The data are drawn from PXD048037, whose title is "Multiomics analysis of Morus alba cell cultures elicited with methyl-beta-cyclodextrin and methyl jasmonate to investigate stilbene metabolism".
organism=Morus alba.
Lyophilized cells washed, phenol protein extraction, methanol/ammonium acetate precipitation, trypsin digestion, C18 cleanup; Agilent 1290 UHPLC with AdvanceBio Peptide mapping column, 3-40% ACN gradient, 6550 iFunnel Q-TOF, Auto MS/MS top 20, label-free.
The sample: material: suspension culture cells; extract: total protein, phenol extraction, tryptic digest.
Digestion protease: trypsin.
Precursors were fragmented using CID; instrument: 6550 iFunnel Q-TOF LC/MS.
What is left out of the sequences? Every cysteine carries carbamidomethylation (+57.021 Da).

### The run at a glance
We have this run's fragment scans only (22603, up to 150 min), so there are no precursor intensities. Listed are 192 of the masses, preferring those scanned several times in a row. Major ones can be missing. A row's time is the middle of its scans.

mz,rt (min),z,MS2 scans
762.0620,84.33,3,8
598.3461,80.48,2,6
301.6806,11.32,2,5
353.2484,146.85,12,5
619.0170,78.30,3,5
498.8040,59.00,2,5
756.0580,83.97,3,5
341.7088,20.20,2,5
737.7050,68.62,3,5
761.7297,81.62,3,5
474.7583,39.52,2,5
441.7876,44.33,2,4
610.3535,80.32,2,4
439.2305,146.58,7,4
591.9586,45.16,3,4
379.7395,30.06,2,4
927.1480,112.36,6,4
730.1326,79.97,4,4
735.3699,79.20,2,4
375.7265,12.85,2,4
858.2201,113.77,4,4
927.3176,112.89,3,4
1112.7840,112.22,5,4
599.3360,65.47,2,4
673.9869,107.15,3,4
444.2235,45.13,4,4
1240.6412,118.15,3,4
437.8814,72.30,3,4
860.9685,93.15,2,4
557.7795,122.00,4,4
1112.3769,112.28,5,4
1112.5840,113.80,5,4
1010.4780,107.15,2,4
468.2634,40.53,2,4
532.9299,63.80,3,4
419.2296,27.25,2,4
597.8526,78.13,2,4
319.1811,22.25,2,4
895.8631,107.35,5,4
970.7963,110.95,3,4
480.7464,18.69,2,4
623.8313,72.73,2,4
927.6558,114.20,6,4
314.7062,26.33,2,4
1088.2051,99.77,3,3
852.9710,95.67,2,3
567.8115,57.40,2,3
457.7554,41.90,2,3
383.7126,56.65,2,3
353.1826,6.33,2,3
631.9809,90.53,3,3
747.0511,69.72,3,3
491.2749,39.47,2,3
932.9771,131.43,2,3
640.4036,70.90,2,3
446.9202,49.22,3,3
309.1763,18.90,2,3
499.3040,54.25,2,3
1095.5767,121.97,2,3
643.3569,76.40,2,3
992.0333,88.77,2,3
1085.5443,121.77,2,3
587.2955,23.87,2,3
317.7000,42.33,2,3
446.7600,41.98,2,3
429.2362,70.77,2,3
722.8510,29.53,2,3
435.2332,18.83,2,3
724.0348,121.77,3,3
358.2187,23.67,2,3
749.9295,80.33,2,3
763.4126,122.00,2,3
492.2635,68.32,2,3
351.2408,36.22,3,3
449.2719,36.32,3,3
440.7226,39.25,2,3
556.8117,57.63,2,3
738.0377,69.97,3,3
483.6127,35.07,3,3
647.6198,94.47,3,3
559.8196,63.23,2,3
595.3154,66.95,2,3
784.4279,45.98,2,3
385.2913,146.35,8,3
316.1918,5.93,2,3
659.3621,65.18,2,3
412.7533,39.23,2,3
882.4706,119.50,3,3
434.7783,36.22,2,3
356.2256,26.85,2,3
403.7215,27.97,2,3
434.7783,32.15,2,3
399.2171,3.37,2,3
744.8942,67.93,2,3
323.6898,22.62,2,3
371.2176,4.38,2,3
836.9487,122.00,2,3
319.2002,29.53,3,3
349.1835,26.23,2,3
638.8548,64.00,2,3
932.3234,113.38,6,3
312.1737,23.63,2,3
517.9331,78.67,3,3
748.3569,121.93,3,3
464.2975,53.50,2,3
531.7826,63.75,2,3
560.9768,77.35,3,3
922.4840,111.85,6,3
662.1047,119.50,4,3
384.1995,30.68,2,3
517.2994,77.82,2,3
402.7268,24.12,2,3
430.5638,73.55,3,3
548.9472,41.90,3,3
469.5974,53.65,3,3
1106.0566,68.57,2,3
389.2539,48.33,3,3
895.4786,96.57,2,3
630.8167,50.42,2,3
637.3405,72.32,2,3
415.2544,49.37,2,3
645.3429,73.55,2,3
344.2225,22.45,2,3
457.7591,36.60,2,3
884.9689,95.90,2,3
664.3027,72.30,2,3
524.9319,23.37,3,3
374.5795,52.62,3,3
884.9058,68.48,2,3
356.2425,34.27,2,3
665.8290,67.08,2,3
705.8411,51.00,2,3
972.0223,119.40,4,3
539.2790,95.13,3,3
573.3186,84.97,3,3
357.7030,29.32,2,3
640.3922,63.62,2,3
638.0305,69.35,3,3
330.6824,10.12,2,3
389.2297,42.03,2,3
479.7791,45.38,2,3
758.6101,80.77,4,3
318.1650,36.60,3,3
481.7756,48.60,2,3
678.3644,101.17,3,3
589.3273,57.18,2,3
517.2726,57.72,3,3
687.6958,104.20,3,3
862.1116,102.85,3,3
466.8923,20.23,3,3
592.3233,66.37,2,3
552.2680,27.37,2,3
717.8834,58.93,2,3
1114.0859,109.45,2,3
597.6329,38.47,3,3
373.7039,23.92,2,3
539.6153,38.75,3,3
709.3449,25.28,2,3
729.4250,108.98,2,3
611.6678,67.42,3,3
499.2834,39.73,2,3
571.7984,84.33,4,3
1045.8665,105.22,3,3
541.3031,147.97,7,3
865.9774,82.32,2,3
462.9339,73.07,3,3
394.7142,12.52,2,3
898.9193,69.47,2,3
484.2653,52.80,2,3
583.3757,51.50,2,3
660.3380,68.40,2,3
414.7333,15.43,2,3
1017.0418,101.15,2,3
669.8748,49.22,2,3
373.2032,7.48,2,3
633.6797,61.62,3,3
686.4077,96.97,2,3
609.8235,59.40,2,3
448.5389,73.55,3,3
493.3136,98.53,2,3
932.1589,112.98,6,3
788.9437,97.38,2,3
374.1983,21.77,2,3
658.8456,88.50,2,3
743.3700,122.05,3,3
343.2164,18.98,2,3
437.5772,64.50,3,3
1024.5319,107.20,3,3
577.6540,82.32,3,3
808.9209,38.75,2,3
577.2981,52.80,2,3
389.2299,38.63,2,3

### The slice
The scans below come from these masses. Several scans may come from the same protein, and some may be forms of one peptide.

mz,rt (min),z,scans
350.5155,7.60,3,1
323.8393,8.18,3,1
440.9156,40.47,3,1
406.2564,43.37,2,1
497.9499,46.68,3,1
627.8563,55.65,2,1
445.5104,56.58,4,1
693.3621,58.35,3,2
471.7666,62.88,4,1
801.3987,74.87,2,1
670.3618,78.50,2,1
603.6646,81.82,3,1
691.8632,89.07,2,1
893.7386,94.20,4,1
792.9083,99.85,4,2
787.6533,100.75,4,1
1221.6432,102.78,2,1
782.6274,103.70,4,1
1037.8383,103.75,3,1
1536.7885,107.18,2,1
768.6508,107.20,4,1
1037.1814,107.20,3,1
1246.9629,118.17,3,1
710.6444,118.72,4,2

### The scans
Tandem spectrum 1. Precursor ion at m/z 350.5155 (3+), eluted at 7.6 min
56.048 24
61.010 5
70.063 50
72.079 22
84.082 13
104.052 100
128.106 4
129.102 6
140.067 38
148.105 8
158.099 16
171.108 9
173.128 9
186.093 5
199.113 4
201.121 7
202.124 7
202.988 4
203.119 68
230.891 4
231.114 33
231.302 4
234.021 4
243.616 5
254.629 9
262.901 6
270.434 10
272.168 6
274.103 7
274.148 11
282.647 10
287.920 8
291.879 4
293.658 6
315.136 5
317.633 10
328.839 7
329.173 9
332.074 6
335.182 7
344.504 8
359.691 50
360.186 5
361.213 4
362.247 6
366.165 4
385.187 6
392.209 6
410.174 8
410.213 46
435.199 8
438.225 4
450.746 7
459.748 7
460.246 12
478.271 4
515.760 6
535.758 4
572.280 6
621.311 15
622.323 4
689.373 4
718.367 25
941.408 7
Interpretation: MVTPGSDSKK
Confidence: 0.95
Assignments: 104.052 -> imm. M | 203.119 -> a2 | 359.691 -> y7 2+ | 70.063 -> imm. P | 410.213 -> y8 2+ | 231.114 -> b2 | 718.367 -> y7 | 72.079 -> imm. V | 621.311 -> y6 | 84.082 -> imm. K-NH3 | 460.246 -> y4-NH3 | 173.128 -> int. VT-CO | 344.504 -> parent-H2O 3+ | 459.748 -> y9 2+ | 201.121 -> int. VT | 450.746 -> y9-H2O 2+ | 362.247 -> y3 | 129.102 -> y1-H2O

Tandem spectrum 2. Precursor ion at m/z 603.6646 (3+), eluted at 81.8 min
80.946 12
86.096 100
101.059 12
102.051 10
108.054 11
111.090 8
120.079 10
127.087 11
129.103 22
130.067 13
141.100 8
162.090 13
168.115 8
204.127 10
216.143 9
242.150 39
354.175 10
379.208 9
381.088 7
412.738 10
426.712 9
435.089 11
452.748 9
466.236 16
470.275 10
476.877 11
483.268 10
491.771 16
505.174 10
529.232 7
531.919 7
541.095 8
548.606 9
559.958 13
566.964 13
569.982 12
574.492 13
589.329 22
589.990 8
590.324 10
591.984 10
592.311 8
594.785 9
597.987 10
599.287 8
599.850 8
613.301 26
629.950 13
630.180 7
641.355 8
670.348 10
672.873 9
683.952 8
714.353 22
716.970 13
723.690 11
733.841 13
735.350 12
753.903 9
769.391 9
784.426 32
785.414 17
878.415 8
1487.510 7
Interpretation: LQGK(+43.01)KPWTLTFSFGR
Confidence: 0.75
Also possible: LQGKK(+43.01)PWTLTFSFGR - 0.05
The peaks do not settle the modification site.
Assignments (first sequence): 86.096 -> imm. L/I | 242.150 -> b2 | 784.426 -> y13 2+ | 613.301 -> y5 | 714.353 -> y6 | 466.236 -> y4 | 491.771 -> b8 2+ | 470.275 -> b4 | 483.268 -> b8-NH3 2+ | 120.079 -> imm. F | 590.324 -> b10-NH3 2+ | 597.987 -> parent-NH3 3+ | 379.208 -> y3

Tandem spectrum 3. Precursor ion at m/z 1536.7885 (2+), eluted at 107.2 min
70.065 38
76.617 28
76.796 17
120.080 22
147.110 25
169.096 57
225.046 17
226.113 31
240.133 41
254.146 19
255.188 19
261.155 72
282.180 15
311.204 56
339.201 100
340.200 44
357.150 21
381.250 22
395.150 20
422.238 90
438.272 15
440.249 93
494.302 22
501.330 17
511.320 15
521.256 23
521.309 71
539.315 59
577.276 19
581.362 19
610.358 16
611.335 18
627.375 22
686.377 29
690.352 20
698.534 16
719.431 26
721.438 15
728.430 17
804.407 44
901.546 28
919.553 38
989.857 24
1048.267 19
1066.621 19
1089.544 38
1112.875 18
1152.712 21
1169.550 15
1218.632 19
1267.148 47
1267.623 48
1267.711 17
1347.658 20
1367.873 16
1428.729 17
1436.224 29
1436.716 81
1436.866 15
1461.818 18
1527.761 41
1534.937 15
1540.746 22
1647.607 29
Interpretation: TVPAAVPAIVFLSGGQSEEEATLNLNAMNK at M+1
Confidence: 0.60
Also possible: TVPAAVPAIVFLSGGQ(+0.98)SEEEATLNLNAMNK - 0.20
The 1 Da shift has two readings: isotope or deamidation.
Assignments (first sequence): 339.201 -> int. VPAA | 440.249 -> b5 | 422.238 -> b5-H2O | 1436.716 -> y28 2+ 13C | 261.155 -> y2 | 521.309 -> b6-H2O | 539.315 -> b6 | 1267.148 -> y24 2+ | 804.407 -> y7 | 1527.761 -> parent-NH3 2+ | 240.133 -> int. PAA | 919.553 -> b10 | 70.065 -> imm. P | 1436.224 -> y28 2+ | 901.546 -> b10-H2O | 147.110 -> y1 | 381.250 -> int. VPAI | 120.080 -> imm. F | 1347.658 -> y12 | 690.352 -> y6 | 1218.632 -> y11 | 1066.621 -> b11 | 577.276 -> y5 | 511.320 -> a6 | 282.180 -> int. PAI

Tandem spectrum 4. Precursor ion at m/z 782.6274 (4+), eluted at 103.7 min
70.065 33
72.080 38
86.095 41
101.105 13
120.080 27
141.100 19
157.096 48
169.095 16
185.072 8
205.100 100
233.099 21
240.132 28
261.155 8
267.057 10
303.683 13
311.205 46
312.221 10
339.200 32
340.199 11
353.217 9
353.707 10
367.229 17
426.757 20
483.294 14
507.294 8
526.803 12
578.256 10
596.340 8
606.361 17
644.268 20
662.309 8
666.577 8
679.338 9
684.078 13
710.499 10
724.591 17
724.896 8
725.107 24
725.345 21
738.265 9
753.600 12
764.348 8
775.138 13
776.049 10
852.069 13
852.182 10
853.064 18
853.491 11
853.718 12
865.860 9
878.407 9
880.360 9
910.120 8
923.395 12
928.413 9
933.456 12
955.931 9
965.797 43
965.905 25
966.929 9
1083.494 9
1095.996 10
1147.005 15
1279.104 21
Interpretation: none found

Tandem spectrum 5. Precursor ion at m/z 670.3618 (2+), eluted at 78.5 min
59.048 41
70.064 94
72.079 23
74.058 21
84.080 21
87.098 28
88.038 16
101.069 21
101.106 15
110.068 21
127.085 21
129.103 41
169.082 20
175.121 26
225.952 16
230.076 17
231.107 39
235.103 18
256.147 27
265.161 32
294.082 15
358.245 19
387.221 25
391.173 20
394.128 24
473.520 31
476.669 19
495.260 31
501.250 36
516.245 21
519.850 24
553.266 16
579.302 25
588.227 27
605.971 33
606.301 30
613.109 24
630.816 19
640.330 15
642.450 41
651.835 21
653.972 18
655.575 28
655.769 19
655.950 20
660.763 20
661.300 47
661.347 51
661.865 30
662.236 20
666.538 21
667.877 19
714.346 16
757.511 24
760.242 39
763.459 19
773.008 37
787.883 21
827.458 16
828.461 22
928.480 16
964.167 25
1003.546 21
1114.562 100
Interpretation: KPWTLTFSFGR
Confidence: 0.90
Assignments: 1114.562 -> y9 | 70.064 -> imm. P | 661.347 -> parent-H2O 2+ | 175.121 -> y1 | 84.080 -> imm. K-NH3 | 928.480 -> y8 | 714.346 -> y6 | 101.106 -> a1

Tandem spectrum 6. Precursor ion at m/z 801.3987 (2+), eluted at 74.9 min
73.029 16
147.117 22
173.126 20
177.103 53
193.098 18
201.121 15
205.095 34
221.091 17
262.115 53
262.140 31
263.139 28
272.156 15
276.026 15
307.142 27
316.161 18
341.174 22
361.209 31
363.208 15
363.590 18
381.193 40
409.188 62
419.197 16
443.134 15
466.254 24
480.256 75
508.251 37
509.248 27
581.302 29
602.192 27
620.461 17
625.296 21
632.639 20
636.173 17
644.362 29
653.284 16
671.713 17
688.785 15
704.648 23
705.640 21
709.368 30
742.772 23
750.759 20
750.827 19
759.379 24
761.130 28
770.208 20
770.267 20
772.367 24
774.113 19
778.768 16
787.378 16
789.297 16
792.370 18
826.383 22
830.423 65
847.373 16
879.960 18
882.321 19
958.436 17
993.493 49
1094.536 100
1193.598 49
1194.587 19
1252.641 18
Interpretation: GFGFVTYADPSVVDK
Confidence: 0.99
Assignments: 1094.536 -> y10 | 830.423 -> y8 | 409.188 -> b4 | 262.115 -> b3 | 177.103 -> a2 | 993.493 -> y9 | 1193.598 -> y11 | 381.193 -> a4 | 508.251 -> b5 | 205.095 -> b2 | 361.209 -> y3 | 262.140 -> y2 | 644.362 -> y6 | 759.379 -> y7 | 772.367 -> b7 | 958.436 -> b9

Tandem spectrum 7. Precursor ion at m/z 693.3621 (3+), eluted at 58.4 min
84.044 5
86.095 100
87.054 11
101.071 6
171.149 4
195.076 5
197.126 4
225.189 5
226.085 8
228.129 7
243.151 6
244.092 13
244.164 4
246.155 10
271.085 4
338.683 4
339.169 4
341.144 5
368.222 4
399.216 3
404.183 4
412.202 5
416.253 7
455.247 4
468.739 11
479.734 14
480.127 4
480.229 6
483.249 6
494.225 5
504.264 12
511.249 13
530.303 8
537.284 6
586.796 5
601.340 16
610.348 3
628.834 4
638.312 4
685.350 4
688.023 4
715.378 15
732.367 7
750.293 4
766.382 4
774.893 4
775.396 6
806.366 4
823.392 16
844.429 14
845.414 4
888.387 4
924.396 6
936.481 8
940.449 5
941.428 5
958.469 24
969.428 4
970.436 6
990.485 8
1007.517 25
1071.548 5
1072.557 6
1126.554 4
Interpretation: IGPNEPSQLAINENANGLAR
Confidence: 0.99
Assignments: 86.095 -> imm. L/I | 1007.517 -> b10 | 958.469 -> y9 | 823.392 -> b8 | 601.340 -> y6 | 715.378 -> y7 | 479.734 -> y9 2+ | 844.429 -> y8 | 511.249 -> b5 | 244.092 -> int. NE | 87.054 -> imm. N | 246.155 -> y2 | 530.303 -> y5 | 990.485 -> b10-NH3 | 936.481 -> b9 | 416.253 -> y4 | 1072.557 -> y10 13C | 101.071 -> imm. Q | 775.396 -> y15-H2O 2+ | 941.428 -> y9-NH3 | 940.449 -> y9-H2O | 341.144 -> int. PNE | 494.225 -> b5-NH3 | 1071.548 -> y10 | 84.044 -> imm. E-H2O | 806.366 -> b8-NH3

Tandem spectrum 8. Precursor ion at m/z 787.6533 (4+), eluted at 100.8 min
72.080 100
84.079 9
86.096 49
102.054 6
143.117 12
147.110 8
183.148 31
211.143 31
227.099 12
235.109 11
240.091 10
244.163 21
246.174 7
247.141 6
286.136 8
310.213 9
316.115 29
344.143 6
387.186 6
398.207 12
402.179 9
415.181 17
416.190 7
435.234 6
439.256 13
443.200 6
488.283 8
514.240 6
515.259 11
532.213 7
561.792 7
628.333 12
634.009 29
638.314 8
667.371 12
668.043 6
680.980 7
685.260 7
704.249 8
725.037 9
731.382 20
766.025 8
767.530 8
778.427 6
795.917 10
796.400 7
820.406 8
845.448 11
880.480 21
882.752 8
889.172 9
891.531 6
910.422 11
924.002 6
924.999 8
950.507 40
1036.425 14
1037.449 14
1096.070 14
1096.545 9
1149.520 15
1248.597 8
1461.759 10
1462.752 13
Interpretation: YAVICQEN(+0.98)GLVPIVEPEILVDGPHDIEK
Confidence: 0.75
Also possible: YAVICQ(+0.98)ENGLVPIVEPEILVDGPHDIEK - 0.10
The peaks do not settle the modification site.
Assignments (first sequence): 72.080 -> imm. V | 86.096 -> imm. L/I | 950.507 -> y17 2+ | 211.143 -> int. PI | 183.148 -> int. PI-CO | 634.009 -> y17 3+ | 731.382 -> y13 2+ | 415.181 -> int. EN(+0.98)GL | 1149.520 -> b10 | 1036.425 -> b9 | 439.256 -> int. PIVE | 1462.752 -> y13 13C | 667.371 -> int. PEILVD | 398.207 -> y7 2+ | 910.422 -> y8 | 235.109 -> b2 | 845.448 -> y15 2+ | 1461.759 -> y13 | 795.917 -> y14 2+ | 310.213 -> int. LVP | 402.179 -> int. ICQ | 1248.597 -> b11 | 561.792 -> y10 2+ | 102.054 -> imm. E

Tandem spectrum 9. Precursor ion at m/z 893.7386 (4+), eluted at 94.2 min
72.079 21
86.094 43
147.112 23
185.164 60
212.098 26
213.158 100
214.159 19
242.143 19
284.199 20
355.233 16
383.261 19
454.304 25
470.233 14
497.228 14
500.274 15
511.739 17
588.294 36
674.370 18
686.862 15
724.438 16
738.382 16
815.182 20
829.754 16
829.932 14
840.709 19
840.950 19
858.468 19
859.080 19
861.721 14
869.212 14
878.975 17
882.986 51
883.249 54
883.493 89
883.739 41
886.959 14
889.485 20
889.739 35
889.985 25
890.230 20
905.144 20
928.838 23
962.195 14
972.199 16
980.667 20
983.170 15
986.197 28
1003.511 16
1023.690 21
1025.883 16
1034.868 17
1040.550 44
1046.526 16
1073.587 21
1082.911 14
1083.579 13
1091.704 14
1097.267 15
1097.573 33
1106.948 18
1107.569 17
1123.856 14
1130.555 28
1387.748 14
Interpretation: unknown

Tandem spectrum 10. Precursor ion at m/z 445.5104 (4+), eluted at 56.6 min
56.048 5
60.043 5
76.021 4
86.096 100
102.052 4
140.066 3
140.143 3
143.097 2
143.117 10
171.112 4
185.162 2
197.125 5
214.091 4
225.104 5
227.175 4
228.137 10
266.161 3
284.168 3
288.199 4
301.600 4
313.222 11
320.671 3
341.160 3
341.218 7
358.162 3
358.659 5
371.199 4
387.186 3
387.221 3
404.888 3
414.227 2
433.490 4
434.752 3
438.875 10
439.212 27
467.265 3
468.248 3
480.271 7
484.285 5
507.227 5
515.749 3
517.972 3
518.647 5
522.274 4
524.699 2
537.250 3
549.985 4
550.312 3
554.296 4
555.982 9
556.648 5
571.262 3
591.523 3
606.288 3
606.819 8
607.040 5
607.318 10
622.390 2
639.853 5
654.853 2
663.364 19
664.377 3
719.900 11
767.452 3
Interpretation: LGGLLISRPVDSSLSHK
Confidence: 0.99
Assignments: 86.096 -> imm. L/I | 663.364 -> y12 2+ | 719.900 -> y13 2+ | 313.222 -> a4 | 228.137 -> b3 | 607.318 -> y11 2+ 13C | 143.117 -> a2 | 555.982 -> y16 3+ | 606.819 -> y11 2+ | 480.271 -> y13 3+ | 341.218 -> b4 | 484.285 -> y4 | 639.853 -> b13-NH3 2+ | 60.043 -> imm. S | 227.175 -> int. LL | 171.112 -> b2 | 554.296 -> y5-NH3 | 371.199 -> y3 | 517.972 -> y14 3+ | 266.161 -> y2-H2O | 320.671 -> y6-H2O 2+ | 284.168 -> y2 | 404.888 -> y11 3+ | 767.452 -> y14-H2O 2+ | 387.186 -> y7 2+ | 467.265 -> y4-NH3 | 654.853 -> y12-NH3 2+

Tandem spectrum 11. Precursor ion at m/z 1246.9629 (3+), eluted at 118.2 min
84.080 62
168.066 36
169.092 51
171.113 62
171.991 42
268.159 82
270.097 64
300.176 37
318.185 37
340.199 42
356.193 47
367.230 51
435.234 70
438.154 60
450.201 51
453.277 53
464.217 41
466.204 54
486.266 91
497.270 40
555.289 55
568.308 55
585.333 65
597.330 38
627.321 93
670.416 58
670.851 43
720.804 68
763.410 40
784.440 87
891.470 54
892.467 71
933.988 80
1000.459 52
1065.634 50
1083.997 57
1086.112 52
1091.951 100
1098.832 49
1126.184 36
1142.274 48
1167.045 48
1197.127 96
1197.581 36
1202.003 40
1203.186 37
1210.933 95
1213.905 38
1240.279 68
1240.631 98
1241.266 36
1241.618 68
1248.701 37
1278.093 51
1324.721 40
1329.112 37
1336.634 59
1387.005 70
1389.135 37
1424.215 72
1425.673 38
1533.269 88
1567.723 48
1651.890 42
Interpretation: no confident match

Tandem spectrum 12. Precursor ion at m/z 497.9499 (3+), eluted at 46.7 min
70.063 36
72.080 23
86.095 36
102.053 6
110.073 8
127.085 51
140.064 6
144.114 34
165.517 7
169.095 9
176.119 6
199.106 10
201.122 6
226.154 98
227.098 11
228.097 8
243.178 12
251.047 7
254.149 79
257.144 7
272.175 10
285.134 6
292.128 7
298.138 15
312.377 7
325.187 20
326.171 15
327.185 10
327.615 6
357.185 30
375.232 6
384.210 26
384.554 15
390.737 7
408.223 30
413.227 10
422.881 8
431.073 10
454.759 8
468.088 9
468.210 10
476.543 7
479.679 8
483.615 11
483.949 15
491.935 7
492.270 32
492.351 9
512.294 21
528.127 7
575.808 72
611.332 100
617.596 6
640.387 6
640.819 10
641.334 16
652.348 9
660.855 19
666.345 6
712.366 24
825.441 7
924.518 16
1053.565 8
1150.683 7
Interpretation: K(+43.01)VAPEVIAEHTVR
Confidence: 0.90
Assignments: 611.332 -> y11 2+ | 254.149 -> b2-NH3 | 575.808 -> y10 2+ | 127.085 -> b2-H2O 2+ | 86.095 -> imm. L/I | 70.063 -> imm. P | 144.114 -> a1 | 492.270 -> parent-NH3 3+ | 384.210 -> y10 3+ | 712.366 -> y6 | 72.080 -> imm. V | 512.294 -> y4 | 325.187 -> b3-NH3 | 660.855 -> y12 2+ | 641.334 -> y5 | 924.518 -> y8 | 298.138 -> int. APE | 326.171 -> int. PEV | 243.178 -> a2 | 413.227 -> y7 2+ | 169.095 -> int. AP | 652.348 -> y12-NH3 2+ | 110.073 -> imm. H | 1053.565 -> y9 | 491.935 -> parent-H2O 3+ | 825.441 -> y7 | 390.737 -> b7 2+ | 375.232 -> y3 | 102.053 -> imm. E | 201.122 -> int. TV

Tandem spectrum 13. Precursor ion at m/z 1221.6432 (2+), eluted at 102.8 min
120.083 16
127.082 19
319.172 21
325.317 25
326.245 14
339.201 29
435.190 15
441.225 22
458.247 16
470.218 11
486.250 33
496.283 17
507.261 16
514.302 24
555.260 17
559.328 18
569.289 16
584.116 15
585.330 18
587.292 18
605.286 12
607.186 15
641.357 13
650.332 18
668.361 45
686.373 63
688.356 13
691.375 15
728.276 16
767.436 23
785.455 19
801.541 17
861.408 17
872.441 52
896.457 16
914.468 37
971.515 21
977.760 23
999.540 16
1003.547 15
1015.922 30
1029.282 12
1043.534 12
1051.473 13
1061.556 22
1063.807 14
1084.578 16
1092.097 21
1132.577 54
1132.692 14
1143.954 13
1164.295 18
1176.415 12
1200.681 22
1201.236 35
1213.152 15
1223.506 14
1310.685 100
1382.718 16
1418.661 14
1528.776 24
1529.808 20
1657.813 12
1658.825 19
Interpretation: LGSEVTVVEFAPEIVPSLDGEVR
Confidence: 0.99
Assignments: 1310.685 -> y12 | 686.373 -> b7 | 1132.577 -> b11 | 872.441 -> y8 | 668.361 -> b7-H2O | 914.468 -> b9 | 486.250 -> b5 | 1528.776 -> y14 | 767.436 -> b8-H2O | 1061.556 -> b10 | 971.515 -> y9 | 785.455 -> b8 | 1658.825 -> y15 13C | 587.292 -> b6 | 120.083 -> imm. F | 896.457 -> b9-H2O | 1084.578 -> y10 | 569.289 -> b6-H2O | 691.375 -> y13 2+ | 1213.152 -> parent-NH3 2+ | 688.356 -> y6 | 1657.813 -> y15 | 1043.534 -> b10-H2O | 470.218 -> int. PSLDG

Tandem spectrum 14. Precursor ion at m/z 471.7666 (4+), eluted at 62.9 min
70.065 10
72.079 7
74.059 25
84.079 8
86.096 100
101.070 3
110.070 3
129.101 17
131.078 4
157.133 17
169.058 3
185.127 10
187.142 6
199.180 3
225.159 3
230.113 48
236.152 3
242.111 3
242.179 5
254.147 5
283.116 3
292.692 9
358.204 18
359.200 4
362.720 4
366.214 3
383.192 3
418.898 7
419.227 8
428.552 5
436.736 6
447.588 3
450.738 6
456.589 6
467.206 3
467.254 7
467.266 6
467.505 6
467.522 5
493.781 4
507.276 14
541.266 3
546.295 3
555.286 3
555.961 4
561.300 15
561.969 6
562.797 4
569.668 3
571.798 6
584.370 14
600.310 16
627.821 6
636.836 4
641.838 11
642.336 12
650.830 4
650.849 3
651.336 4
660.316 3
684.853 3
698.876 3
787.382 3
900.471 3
Interpretation: ALNDHHVLLEGTLLKPN
Confidence: 0.99
Assignments: 86.096 -> imm. L/I | 230.113 -> y2 | 74.059 -> imm. T | 358.204 -> y3 | 157.133 -> a2 | 600.310 -> b11 2+ | 584.370 -> y5 | 507.276 -> b9 2+ | 642.336 -> b12-H2O 2+ 13C | 641.838 -> b12-H2O 2+ | 70.065 -> imm. P | 185.127 -> b2 | 292.692 -> y5 2+ | 72.079 -> imm. V | 571.798 -> b10 2+ | 467.266 -> parent-H2O 4+ | 467.505 -> parent-NH3 4+ | 450.738 -> b8 2+ | 651.336 -> b12 2+ 13C | 362.720 -> y7-H2O 2+ | 562.797 -> b10-H2O 2+ | 650.830 -> b12 2+ | 787.382 -> b7 | 236.152 -> y4 2+ | 698.876 -> b13-NH3 2+ | 110.070 -> imm. H | 900.471 -> b8

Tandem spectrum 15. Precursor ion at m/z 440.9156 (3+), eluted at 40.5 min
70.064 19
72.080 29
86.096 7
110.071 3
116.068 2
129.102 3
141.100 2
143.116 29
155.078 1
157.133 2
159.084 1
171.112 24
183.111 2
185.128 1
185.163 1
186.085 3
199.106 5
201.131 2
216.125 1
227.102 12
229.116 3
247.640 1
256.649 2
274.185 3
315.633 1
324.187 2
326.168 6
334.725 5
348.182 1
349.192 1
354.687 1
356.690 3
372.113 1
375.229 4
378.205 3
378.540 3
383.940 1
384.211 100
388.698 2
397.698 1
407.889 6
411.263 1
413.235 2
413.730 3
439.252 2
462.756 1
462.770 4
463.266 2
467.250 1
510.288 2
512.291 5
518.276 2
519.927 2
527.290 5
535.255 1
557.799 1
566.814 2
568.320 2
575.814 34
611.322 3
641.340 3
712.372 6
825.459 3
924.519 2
Compared with scan 12, the neutral mass is about 171.10 Da lighter. Recurring here: scan 12's y5, y6, y7, y7 2+, y8, y10 2+, y10 3+ and y11 2+.
Interpretation: VAPEVIAEHTVR
Confidence: 0.99
Assignments: 384.211 -> y10 3+ | 575.814 -> y10 2+ | 143.116 -> a2 | 72.080 -> imm. V | 171.112 -> b2 | 70.064 -> imm. P | 227.102 -> int. PE | 86.096 -> imm. L/I | 712.372 -> y6 | 407.889 -> y11 3+ | 326.168 -> int. PEV | 512.291 -> y4 | 527.290 -> y9 2+ | 199.106 -> int. PE-CO | 462.770 -> y8 2+ | 375.229 -> y3 | 274.185 -> y2 | 110.071 -> imm. H | 356.690 -> y6 2+ | 825.459 -> y7 | 229.116 -> int. EV | 611.322 -> y11 2+ | 641.340 -> y5 | 157.133 -> int. IA-CO | 439.252 -> int. PEVI | 510.288 -> int. PEVIA | 924.519 -> y8 | 518.276 -> y9-H2O 2+ | 566.814 -> y10-H2O 2+ | 413.235 -> y7 2+ | 256.649 -> y4 2+ | 185.128 -> int. IA | 348.182 -> y6-NH3 2+

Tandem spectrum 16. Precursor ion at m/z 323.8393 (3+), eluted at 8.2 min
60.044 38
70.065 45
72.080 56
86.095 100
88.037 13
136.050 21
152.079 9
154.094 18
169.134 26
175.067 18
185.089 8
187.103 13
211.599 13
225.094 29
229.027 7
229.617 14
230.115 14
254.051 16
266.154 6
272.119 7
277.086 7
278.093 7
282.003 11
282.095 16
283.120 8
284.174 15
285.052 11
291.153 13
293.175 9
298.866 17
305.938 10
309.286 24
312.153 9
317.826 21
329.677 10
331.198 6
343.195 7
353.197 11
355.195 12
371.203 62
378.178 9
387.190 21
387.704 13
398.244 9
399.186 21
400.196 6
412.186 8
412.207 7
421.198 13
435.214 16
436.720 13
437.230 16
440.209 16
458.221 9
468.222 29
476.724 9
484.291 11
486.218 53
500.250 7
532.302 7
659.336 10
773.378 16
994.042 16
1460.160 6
Relative to scan 10, this peptide measures about 809.52 Da lighter. Recurring here: scan 10's y2, y3, y4 and y7 2+.
Interpretation: PVDSSLSHK
Confidence: 0.99
Assignments: 86.095 -> imm. L/I | 371.203 -> y3 | 72.080 -> imm. V | 486.218 -> b5 | 70.065 -> imm. P | 60.044 -> imm. S | 169.134 -> a2 | 387.190 -> y7 2+ | 399.186 -> b4 | 773.378 -> y7 | 284.174 -> y2 | 436.720 -> y8 2+ | 353.197 -> y3-H2O | 484.291 -> y4 | 329.677 -> y6 2+ | 458.221 -> a5 | 312.153 -> b3 | 412.207 -> b8 2+

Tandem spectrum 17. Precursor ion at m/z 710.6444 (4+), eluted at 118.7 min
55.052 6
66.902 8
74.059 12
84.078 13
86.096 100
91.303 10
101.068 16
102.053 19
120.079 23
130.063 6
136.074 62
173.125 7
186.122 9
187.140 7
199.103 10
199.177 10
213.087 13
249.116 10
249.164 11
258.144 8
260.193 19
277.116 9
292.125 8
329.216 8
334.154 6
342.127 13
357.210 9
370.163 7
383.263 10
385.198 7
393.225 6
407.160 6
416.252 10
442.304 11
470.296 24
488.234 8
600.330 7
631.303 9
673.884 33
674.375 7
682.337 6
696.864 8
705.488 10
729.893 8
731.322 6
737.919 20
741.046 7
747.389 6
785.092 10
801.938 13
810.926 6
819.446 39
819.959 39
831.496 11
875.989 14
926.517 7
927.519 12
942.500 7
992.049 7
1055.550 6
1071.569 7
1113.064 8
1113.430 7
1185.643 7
Interpretation: LSGVILFEETLYQSTAAGKPFVEVLK
Confidence: 0.90
Assignments: 86.096 -> imm. L/I | 136.074 -> imm. Y | 819.446 -> y15 2+ | 673.884 -> y13 2+ | 470.296 -> b5 | 120.079 -> imm. F | 737.919 -> y14 2+ | 102.053 -> imm. E | 260.193 -> y2 | 875.989 -> y16 2+ | 74.059 -> y1 2+ | 442.304 -> a5 | 831.496 -> y7 | 383.263 -> int. GVIL | 416.252 -> y7 2+ | 186.122 -> int. GK | 357.210 -> b4 | 277.116 -> int. FE | 329.216 -> a4 | 258.144 -> b3 | 1071.569 -> b10-H2O | 1185.643 -> y21 2+ | 173.125 -> a2 | 926.517 -> y17 2+ | 810.926 -> y15-NH3 2+ | 1055.550 -> y19 2+

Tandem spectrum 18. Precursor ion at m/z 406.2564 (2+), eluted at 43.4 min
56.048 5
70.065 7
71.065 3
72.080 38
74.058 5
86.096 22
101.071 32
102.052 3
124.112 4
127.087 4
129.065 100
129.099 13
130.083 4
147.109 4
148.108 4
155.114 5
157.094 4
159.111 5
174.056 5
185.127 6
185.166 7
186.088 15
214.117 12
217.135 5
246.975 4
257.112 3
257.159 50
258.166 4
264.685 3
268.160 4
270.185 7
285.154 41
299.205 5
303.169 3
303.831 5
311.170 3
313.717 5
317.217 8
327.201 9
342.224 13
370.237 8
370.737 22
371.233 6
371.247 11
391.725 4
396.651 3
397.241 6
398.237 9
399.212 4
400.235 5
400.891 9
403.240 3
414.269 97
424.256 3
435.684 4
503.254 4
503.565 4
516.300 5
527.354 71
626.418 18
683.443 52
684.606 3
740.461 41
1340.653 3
Interpretation: AGGVLPGIK
Confidence: 0.99
Assignments: 129.065 -> b2 | 414.269 -> y4 | 527.354 -> y5 | 683.443 -> y7 | 257.159 -> a4 | 285.154 -> b4 | 740.461 -> y8 | 72.080 -> imm. V | 101.071 -> a2 | 370.737 -> y8 2+ | 86.096 -> imm. L/I | 626.418 -> y6 | 186.088 -> b3 | 342.224 -> y7 2+ | 214.117 -> int. GGV | 398.237 -> b5 | 327.201 -> int. GGVL | 317.217 -> y3 | 70.065 -> imm. P | 397.241 -> y4-NH3 | 299.205 -> y3-H2O | 313.717 -> y6 2+

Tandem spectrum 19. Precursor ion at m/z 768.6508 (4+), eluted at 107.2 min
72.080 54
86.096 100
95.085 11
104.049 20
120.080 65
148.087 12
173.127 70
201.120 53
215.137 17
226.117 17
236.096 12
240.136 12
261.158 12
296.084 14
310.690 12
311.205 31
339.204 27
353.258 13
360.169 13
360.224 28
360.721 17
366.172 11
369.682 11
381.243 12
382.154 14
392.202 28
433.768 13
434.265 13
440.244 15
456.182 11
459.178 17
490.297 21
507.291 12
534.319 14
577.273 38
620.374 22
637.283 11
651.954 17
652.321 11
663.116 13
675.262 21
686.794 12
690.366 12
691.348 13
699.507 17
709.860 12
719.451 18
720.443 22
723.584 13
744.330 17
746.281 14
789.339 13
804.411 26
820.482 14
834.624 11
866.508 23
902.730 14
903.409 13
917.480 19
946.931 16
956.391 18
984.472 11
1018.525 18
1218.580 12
Interpretation: TVPAAVPAIVFLSGGQSEEEATLNLNAMNK
Confidence: 0.90
Assignments: 86.096 -> imm. L/I | 173.127 -> a2 | 120.080 -> imm. F | 72.080 -> imm. V | 201.120 -> b2 | 577.273 -> y5 | 392.202 -> y3 | 360.224 -> int. IVF | 804.411 -> y7 | 104.049 -> imm. M | 917.480 -> y8 | 1018.525 -> y9 | 215.137 -> int. TL | 946.931 -> y18 2+ | 440.244 -> b5 | 820.482 -> b9 | 903.409 -> y17 2+ | 1218.580 -> y23 2+ | 261.158 -> y2 | 507.291 -> int. PAAVPA | 690.366 -> y6

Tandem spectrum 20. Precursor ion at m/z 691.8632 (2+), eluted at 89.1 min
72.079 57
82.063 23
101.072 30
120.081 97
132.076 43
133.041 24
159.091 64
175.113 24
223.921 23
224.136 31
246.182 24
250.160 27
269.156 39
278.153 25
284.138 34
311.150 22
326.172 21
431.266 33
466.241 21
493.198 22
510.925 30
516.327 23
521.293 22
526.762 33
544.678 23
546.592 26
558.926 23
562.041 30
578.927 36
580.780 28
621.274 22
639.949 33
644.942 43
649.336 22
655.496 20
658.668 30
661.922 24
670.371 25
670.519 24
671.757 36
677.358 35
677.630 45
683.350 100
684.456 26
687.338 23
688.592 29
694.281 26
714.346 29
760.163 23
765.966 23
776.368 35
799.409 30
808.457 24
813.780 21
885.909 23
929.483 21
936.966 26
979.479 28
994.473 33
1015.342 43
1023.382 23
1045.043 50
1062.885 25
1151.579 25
Interpretation: no peptide assigned

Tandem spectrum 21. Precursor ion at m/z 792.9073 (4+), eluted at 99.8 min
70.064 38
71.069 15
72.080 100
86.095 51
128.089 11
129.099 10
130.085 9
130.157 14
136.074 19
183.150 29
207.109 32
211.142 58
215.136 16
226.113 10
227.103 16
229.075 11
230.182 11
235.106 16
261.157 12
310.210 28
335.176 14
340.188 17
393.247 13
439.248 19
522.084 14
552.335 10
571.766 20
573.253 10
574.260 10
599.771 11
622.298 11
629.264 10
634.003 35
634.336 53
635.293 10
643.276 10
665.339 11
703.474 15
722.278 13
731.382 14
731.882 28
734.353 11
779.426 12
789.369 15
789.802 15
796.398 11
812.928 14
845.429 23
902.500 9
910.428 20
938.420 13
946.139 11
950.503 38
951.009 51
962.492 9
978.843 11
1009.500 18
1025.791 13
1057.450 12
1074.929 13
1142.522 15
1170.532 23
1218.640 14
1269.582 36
Interpretation: YAVICQENGLVPIVEPEILVDGPHDIEK and a sodium ion in place of a proton (+21.982 Da), position not fixed by the fragments
Confidence: 0.40
Assignments: 72.080 -> imm. V | 634.336 -> y17 3+ 13C | 951.009 -> y17 2+ 13C | 86.095 -> imm. L/I | 950.503 -> y17 2+ | 70.064 -> imm. P | 1269.582 -> b11 | 634.003 -> y17 3+ | 310.210 -> int. LVP | 845.429 -> y15 2+ | 1170.532 -> b10 | 910.428 -> y8 | 136.074 -> imm. Y | 1009.500 -> y9 | 340.188 -> int. PEI | 235.106 -> b2 | 1142.522 -> a10 | 1218.640 -> y11-NH3 | 731.382 -> y13 2+ | 1057.450 -> b9 | 978.843 -> y26 3+ | 552.335 -> int. PEILV | 130.085 -> y1-NH3

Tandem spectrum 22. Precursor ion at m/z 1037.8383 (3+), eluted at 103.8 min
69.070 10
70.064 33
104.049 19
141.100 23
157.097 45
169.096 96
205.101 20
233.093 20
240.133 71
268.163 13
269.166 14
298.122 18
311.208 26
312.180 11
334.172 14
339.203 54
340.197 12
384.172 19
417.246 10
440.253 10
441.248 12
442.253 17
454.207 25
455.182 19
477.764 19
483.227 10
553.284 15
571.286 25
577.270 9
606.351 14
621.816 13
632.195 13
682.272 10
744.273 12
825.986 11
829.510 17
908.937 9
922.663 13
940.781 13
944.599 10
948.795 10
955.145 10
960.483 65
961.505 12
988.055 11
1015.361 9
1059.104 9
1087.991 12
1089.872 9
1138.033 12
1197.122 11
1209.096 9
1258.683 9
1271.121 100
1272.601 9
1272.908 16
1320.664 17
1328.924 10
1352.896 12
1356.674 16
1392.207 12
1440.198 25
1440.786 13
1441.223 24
Interpretation: TMPAAVPAVVFLSGGQSEEEATLNLNAMNK with a sodium ion in place of a proton (+21.982 Da); the site is not settled
Confidence: 0.40
Assignments: 240.133 -> int. PAA | 70.064 -> imm. P | 571.286 -> b6 | 454.207 -> b5-H2O | 1440.198 -> y28 2+ | 233.093 -> b2 | 205.101 -> a2 | 268.163 -> int. AVP | 1087.991 -> y20 2+ | 417.246 -> int. AVVF | 577.270 -> y5

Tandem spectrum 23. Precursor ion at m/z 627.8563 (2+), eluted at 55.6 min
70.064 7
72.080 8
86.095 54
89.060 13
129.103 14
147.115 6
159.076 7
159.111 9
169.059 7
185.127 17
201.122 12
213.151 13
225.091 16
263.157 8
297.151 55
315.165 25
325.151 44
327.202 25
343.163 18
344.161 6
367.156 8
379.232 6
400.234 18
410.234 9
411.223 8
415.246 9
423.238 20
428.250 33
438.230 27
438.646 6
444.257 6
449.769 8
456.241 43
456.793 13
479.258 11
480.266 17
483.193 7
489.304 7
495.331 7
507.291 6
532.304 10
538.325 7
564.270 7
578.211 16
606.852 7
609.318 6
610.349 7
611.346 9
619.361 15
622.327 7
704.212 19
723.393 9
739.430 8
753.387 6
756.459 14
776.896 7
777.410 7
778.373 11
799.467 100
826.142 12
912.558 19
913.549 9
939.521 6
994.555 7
Interpretation: EGGVLPGIK(+43.01)VDK
Confidence: 0.30
Assignments: 799.467 -> y7 | 86.095 -> imm. L/I | 325.151 -> b4-H2O | 456.241 -> b5 | 428.250 -> a5 | 438.230 -> b5-H2O | 315.165 -> a4 | 327.202 -> int. GGVL | 912.558 -> y8 | 400.234 -> y7 2+ | 343.163 -> b4 | 129.103 -> y1-H2O | 532.304 -> y4 | 723.393 -> b8 | 72.080 -> imm. V | 70.064 -> imm. P | 159.076 -> a2 | 169.059 -> b2-H2O | 147.115 -> y1

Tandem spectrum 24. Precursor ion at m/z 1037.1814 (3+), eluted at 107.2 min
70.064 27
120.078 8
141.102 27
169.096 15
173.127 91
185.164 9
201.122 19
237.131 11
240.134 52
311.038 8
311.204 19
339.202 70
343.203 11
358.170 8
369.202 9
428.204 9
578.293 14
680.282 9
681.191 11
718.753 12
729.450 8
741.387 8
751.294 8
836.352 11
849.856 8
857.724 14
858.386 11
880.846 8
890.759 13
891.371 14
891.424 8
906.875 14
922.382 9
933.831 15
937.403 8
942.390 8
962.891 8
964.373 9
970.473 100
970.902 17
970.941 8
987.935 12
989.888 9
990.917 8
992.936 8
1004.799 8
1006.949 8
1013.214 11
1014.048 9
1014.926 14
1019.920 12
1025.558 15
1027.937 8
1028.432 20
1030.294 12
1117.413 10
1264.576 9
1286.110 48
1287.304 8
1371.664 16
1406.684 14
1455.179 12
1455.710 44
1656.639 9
Interpretation: no peptide assigned

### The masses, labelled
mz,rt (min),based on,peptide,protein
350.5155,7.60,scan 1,MVTPGSDSKK,a variant or close relative of Fructose-bisphosphate aldolase (W9R450)
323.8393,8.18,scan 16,PVDSSLSHK,Glycine-rich protein (W9R1K2)
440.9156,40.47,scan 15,VAPEVIAEHTVR,Fructose-bisphosphate aldolase (W9R450)
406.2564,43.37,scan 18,AGGVLPGIK,Fructose-bisphosphate aldolase (W9R450)
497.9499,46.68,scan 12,K(+43.01)VAPEVIAEHTVR,Fructose-bisphosphate aldolase (W9R450)
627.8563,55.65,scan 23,EGGVLPGIK(+43.01)VDK (only a guess),"a variant or close relative of Fructose-bisphosphate aldolase (W9R450), if the peptide is right"
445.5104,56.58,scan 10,LGGLLISRPVDSSLSHK,Glycine-rich protein (W9R1K2)
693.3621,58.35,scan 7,IGPNEPSQLAINENANGLAR,Fructose-bisphosphate aldolase (W9R450)
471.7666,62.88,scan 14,ALNDHHVLLEGTLLKPN,Fructose-bisphosphate aldolase (W9R450)
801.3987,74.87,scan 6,GFGFVTYADPSVVDK,Nuclear polyadenylated RNA-binding protein 4 (W9SBD2)
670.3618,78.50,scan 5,KPWTLTFSFGR,a variant or close relative of Fructose-bisphosphate aldolase (W9R450)
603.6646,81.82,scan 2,LQGK(+43.01)KPWTLTFSFGR (uncertain),"a variant or close relative of Fructose-bisphosphate aldolase (W9R450), if the peptide is right"
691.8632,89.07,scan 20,no label,-
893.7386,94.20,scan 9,no label,-
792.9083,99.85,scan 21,"YAVICQENGLVPIVEPEILVDGPHDIEK, carrying a sodium ion in place of a proton (+21.982 Da) at an undetermined site (only a guess)","Fructose-bisphosphate aldolase (W9R450), if the peptide is right"
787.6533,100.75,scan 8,YAVICQEN(+0.98)GLVPIVEPEILVDGPHDIEK (site uncertain),Fructose-bisphosphate aldolase (W9R450)
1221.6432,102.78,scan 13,LGSEVTVVEFAPEIVPSLDGEVR,Dihydrolipoyl dehydrogenase (W9R882)
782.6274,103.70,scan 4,no label,-
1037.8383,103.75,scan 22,TMPAAVPAVVFLSGGQSEEEATLNLNAMNK with a sodium ion in place of a proton (+21.982 Da); the site is not settled (only a guess),"a variant or close relative of Fructose-bisphosphate aldolase (W9R450), if the peptide is right"
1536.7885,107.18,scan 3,TVPAAVPAIVFLSGGQSEEEATLNLNAMNK at M+1 (uncertain),Fructose-bisphosphate aldolase (W9R450)
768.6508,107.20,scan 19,TVPAAVPAIVFLSGGQSEEEATLNLNAMNK,Fructose-bisphosphate aldolase (W9R450)
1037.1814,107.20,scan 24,no label,-
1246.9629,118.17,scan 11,no label,-
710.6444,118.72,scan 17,LSGVILFEETLYQSTAAGKPFVEVLK,Fructose-bisphosphate aldolase (W9R450)

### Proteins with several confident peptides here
- Scans 1, 3, 5, 7, 8, 12, 14, 15, 17, 18 and 19: 10 peptides of Fructose-bisphosphate aldolase (L484_013807, W9R450, Morus notabilis) or of its close relatives. Scans 2, 21, 22 and 23 may belong here too.
- Scans 10 and 16: 2 peptides of Glycine-rich protein (L484_021067, W9R1K2, Morus notabilis). These scans cover residues 176-192 of its 458 residues.